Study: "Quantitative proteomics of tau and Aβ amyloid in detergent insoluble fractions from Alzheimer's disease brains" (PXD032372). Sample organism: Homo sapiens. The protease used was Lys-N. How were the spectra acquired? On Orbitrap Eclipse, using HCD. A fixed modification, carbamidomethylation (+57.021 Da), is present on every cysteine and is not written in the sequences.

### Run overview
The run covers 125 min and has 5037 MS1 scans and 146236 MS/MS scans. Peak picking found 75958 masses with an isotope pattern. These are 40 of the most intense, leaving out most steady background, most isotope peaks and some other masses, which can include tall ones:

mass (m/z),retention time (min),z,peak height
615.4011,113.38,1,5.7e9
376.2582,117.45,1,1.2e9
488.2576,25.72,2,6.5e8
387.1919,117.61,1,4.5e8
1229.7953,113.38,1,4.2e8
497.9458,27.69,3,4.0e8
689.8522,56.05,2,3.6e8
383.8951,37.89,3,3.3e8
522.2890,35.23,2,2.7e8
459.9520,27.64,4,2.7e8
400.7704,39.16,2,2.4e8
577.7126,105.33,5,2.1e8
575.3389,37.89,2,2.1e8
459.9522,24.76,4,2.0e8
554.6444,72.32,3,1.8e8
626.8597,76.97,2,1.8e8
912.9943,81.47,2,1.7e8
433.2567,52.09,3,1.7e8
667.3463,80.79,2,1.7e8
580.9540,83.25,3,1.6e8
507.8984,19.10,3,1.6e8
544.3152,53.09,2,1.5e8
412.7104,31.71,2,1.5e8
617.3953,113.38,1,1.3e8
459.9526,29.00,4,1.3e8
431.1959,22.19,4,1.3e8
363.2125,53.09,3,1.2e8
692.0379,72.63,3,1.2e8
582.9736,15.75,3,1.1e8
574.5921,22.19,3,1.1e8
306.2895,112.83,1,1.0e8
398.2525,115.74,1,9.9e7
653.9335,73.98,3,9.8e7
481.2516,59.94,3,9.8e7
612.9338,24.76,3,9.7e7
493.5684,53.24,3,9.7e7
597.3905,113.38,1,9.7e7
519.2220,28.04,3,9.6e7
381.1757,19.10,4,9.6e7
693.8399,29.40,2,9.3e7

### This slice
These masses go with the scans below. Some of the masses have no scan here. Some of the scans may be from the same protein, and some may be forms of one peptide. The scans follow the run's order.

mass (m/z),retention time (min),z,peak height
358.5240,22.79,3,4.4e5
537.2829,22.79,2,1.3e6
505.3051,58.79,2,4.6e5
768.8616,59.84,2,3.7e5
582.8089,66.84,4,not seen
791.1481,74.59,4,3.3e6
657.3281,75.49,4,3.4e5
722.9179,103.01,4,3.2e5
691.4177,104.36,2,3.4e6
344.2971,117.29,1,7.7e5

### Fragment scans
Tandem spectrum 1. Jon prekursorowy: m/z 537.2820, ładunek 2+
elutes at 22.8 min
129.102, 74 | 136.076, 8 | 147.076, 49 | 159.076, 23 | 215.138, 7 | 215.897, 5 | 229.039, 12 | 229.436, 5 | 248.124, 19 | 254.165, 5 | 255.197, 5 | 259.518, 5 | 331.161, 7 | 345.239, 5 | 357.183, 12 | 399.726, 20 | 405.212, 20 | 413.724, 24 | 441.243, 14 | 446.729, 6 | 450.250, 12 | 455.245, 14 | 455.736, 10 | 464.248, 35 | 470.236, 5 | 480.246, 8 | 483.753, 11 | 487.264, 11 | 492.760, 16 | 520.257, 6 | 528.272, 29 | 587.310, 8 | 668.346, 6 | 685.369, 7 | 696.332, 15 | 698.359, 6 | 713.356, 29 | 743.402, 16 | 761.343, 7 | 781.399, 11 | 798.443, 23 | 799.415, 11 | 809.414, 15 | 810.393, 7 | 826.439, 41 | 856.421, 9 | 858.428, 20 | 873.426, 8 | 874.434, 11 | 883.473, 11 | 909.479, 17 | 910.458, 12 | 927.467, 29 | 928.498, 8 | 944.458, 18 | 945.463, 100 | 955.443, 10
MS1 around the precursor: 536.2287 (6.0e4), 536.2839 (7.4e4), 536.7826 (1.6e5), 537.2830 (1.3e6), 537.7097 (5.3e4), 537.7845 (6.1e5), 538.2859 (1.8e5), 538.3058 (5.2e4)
Putative peptide: KSDRPELTGA
Confidence: secure
Peaks accounted for:
147.076 → y2+
159.076 → internal TG
215.138 → internal LT
248.124 → y3+
331.161 → b3+
357.183 → b6++
405.212 → b7-NH3++
413.724 → b7++
455.245 → b8-H2O++
455.736 → b8-NH3++
464.248 → b8++
470.236 → b4-NH3+
483.753 → b9-H2O++
487.264 → b4+
492.760 → b9++
528.272 → prec-H2O++
587.310 → y6+
696.332 → b6-NH3+
713.356 → b6+
743.402 → y7+
798.443 → a7+
809.414 → b7-NH3+
826.439 → b7+
858.428 → y8+
909.479 → b8-H2O+
910.458 → b8-NH3+
945.463 → y9+

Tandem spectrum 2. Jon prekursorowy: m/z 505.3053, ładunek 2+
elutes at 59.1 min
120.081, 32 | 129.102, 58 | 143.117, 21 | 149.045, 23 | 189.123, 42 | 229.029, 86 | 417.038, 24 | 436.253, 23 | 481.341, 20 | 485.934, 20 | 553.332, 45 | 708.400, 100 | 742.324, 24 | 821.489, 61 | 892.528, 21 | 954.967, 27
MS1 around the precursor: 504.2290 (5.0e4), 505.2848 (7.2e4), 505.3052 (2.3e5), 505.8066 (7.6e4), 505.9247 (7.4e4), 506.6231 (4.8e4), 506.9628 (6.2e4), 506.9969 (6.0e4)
Putative peptide: KQSLPPGLAV
Confidence: probable
Peaks accounted for:
189.123 → y2+
436.253 → internal PPGLA
553.332 → y6+
708.400 → b7+
821.489 → b8+
892.528 → b9+

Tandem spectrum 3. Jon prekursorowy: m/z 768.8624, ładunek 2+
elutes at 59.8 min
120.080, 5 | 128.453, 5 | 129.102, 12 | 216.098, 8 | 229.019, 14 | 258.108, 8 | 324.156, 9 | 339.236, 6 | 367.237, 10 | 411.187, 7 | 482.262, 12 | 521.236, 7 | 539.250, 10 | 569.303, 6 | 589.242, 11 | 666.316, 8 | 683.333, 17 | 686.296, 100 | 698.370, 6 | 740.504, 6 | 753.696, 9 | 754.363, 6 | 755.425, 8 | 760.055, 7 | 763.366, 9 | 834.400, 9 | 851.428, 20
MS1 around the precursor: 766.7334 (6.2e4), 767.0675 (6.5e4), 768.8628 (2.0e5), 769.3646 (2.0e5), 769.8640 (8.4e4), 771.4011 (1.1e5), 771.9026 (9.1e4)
Putative peptide: PGLVDSNPAPPESQE
Confidence: probable
Peaks accounted for:
216.098 → internal SQ
258.108 → y2-H2O+
324.156 → internal PPE
367.237 → b4+
411.187 → internal PPES
482.262 → b5+
539.250 → internal PPESQ
569.303 → b6+
589.242 → y5+
666.316 → b7-NH3+
683.333 → b7+
686.296 → y6+
763.366 → b8-NH3+
834.400 → b9-NH3+
851.428 → b9+

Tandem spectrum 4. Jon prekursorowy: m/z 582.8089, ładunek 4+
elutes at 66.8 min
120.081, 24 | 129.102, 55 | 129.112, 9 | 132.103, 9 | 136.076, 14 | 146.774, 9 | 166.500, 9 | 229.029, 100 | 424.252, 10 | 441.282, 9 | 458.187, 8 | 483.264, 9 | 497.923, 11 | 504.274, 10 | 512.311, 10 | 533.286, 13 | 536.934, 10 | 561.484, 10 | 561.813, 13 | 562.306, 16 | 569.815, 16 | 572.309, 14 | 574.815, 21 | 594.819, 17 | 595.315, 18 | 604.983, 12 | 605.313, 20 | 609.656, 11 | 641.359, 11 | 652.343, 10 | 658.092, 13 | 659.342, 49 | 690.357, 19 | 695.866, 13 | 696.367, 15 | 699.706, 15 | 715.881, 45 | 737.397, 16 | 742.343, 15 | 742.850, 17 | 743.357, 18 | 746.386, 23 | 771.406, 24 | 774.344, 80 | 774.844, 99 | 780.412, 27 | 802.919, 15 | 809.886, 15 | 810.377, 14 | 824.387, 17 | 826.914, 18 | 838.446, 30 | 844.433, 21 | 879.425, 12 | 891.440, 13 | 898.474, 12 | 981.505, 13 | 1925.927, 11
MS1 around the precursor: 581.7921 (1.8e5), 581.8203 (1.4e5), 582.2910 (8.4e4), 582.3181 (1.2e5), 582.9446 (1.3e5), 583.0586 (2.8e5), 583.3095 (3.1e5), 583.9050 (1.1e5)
Putative peptide: KLAQAEEQLEQETRERILSG
Confidence: probable
Peaks accounted for:
129.112 → Imm-R
424.252 → b4-NH3+
441.282 → b4+
512.311 → b5+
594.819 → y10++
641.359 → b6+
659.342 → y11++
715.881 → y12++
771.406 → y13-NH3++
844.433 → y14++

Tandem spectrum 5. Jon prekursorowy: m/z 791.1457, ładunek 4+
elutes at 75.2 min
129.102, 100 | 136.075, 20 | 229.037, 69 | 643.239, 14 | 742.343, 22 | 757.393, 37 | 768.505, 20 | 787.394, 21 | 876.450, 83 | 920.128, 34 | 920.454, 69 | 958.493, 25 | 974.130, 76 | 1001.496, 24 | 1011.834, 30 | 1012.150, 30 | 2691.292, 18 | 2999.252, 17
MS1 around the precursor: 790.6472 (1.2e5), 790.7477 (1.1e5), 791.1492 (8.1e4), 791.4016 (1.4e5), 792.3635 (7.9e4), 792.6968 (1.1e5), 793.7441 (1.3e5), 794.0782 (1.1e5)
Putative peptide: no confident match

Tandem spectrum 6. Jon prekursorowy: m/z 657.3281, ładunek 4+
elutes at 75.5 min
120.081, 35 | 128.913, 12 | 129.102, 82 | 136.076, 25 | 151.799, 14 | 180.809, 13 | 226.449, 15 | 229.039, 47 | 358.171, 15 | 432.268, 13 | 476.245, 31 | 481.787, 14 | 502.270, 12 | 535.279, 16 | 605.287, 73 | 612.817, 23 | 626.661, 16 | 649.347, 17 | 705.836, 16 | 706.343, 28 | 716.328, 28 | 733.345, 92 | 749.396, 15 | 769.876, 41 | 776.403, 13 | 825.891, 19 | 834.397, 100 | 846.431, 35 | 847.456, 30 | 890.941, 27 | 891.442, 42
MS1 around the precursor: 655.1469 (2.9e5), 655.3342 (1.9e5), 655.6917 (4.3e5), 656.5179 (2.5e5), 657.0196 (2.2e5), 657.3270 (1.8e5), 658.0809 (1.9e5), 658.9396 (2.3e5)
Putative peptide: KELSSTEAQLHDAQELLQEETRA
Confidence: probable
Peaks accounted for:
358.171 → y6-H2O++
476.245 → y4+
535.279 → b10-H2O++
605.287 → y5+
612.817 → b11++
705.836 → b13++
706.343 → b13++ iso1
716.328 → y6-NH3+
733.345 → y6+
769.876 → b14++
825.891 → b15-NH3++
834.397 → b15++
846.431 → b8+
890.941 → b16++
891.442 → b16++ iso1

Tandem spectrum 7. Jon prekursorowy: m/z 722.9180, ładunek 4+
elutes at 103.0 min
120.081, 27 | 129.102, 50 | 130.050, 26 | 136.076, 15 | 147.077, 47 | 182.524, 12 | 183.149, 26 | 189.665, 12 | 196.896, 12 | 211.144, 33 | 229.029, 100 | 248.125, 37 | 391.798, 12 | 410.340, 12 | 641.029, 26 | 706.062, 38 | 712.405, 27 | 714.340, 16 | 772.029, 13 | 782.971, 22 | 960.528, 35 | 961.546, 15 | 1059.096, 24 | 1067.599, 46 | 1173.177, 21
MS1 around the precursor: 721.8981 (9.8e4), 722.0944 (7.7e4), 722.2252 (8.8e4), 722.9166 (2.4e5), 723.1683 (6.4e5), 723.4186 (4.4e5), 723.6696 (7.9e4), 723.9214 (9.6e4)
Putative peptide: KVLVAQHDVYKGLLPEELTPLILATQ
Confidence: uncertain
Peaks accounted for:
130.050 → y1-NH3+
136.076 → Imm-Y
147.077 → y1+
211.144 → b2-NH3+
248.125 → y2+
782.971 → b14++
960.528 → b17++
1059.096 → b19-NH3++
1067.599 → b19++

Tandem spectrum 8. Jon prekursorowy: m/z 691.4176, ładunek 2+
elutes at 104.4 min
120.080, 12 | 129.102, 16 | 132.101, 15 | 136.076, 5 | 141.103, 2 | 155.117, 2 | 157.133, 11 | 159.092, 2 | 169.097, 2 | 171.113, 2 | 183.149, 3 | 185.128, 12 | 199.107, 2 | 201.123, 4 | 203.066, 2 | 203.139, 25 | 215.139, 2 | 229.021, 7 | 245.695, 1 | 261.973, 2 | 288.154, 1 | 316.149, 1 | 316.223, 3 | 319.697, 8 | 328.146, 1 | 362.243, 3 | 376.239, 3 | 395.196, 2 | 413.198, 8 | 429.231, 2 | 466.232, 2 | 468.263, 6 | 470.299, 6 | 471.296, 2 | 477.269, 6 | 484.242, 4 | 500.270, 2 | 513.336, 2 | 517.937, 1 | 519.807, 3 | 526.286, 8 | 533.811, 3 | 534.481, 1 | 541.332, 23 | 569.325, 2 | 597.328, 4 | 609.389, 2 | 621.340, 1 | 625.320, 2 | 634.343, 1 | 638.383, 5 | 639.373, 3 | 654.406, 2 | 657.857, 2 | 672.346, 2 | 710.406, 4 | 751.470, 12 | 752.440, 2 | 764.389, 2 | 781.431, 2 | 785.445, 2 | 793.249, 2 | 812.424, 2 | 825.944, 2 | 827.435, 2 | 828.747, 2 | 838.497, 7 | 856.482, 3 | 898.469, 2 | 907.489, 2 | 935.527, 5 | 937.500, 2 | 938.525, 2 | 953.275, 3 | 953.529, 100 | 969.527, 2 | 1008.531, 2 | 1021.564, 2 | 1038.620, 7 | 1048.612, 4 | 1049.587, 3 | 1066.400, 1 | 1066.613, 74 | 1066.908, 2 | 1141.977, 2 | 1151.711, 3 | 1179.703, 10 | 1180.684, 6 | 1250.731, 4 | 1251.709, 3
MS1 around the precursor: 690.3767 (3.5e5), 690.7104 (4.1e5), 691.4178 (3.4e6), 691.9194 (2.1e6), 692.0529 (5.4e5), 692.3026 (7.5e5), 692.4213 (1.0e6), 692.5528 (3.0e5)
Putative peptide: KLEVAPISDIIAI
Confidence: secure
Peaks accounted for:
132.101 → y1+
141.103 → internal AP-CO
169.097 → internal AP
171.113 → internal VA
185.128 → y2-H2O+
201.123 → internal IS
203.066 → internal SD
203.139 → y2+
316.149 → internal ISD
316.223 → y3+
319.697 → b6++
376.239 → b7++
429.231 → internal ISDI
468.263 → b9-H2O++
470.299 → b4+
477.269 → b9++
513.336 → a5+
526.286 → internal PISDI
533.811 → b10++
541.332 → b5+
638.383 → b6+
639.373 → internal PISDII
751.470 → b7+
838.497 → b8+
935.527 → b9-H2O+
953.529 → b9+
1038.620 → a10+
1048.612 → b10-H2O+
1049.587 → b10-NH3+
1066.613 → b10+
1179.703 → b11+
1250.731 → b12+

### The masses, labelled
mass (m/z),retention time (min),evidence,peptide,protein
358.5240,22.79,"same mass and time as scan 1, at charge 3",KSDRPELTGA,ETFA
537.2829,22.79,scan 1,KSDRPELTGA,ETFA
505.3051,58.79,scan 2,KQSLPPGLAV,RPL38
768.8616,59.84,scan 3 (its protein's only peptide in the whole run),PGLVDSNPAPPESQE,COX17 (rests on one peptide)
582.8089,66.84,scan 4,KLAQAEEQLEQETRERILSG,MYH14
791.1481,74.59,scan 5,unassigned,-
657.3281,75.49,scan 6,KELSSTEAQLHDAQELLQEETRA,MYH14
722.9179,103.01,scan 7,KVLVAQHDVYKGLLPEELTPLILATQ (uncertain),"ETFA, if the peptide is right"
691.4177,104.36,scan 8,KLEVAPISDIIAI,ETFA
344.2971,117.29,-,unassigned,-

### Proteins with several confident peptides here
- Scans 1 and 8: 2 peptides of Electron transfer flavoprotein subunit alpha, mitochondrial (ETFA, P13804). These scans cover residues 126-138 and 206-215 of its 333 residues. Scan 7 may belong here too.
- Scans 4 and 6: 2 peptides of Myosin-14 (MYH14, Q7Z406). These scans cover residues 1325-1347 and 1839-1858 of its 1995 residues.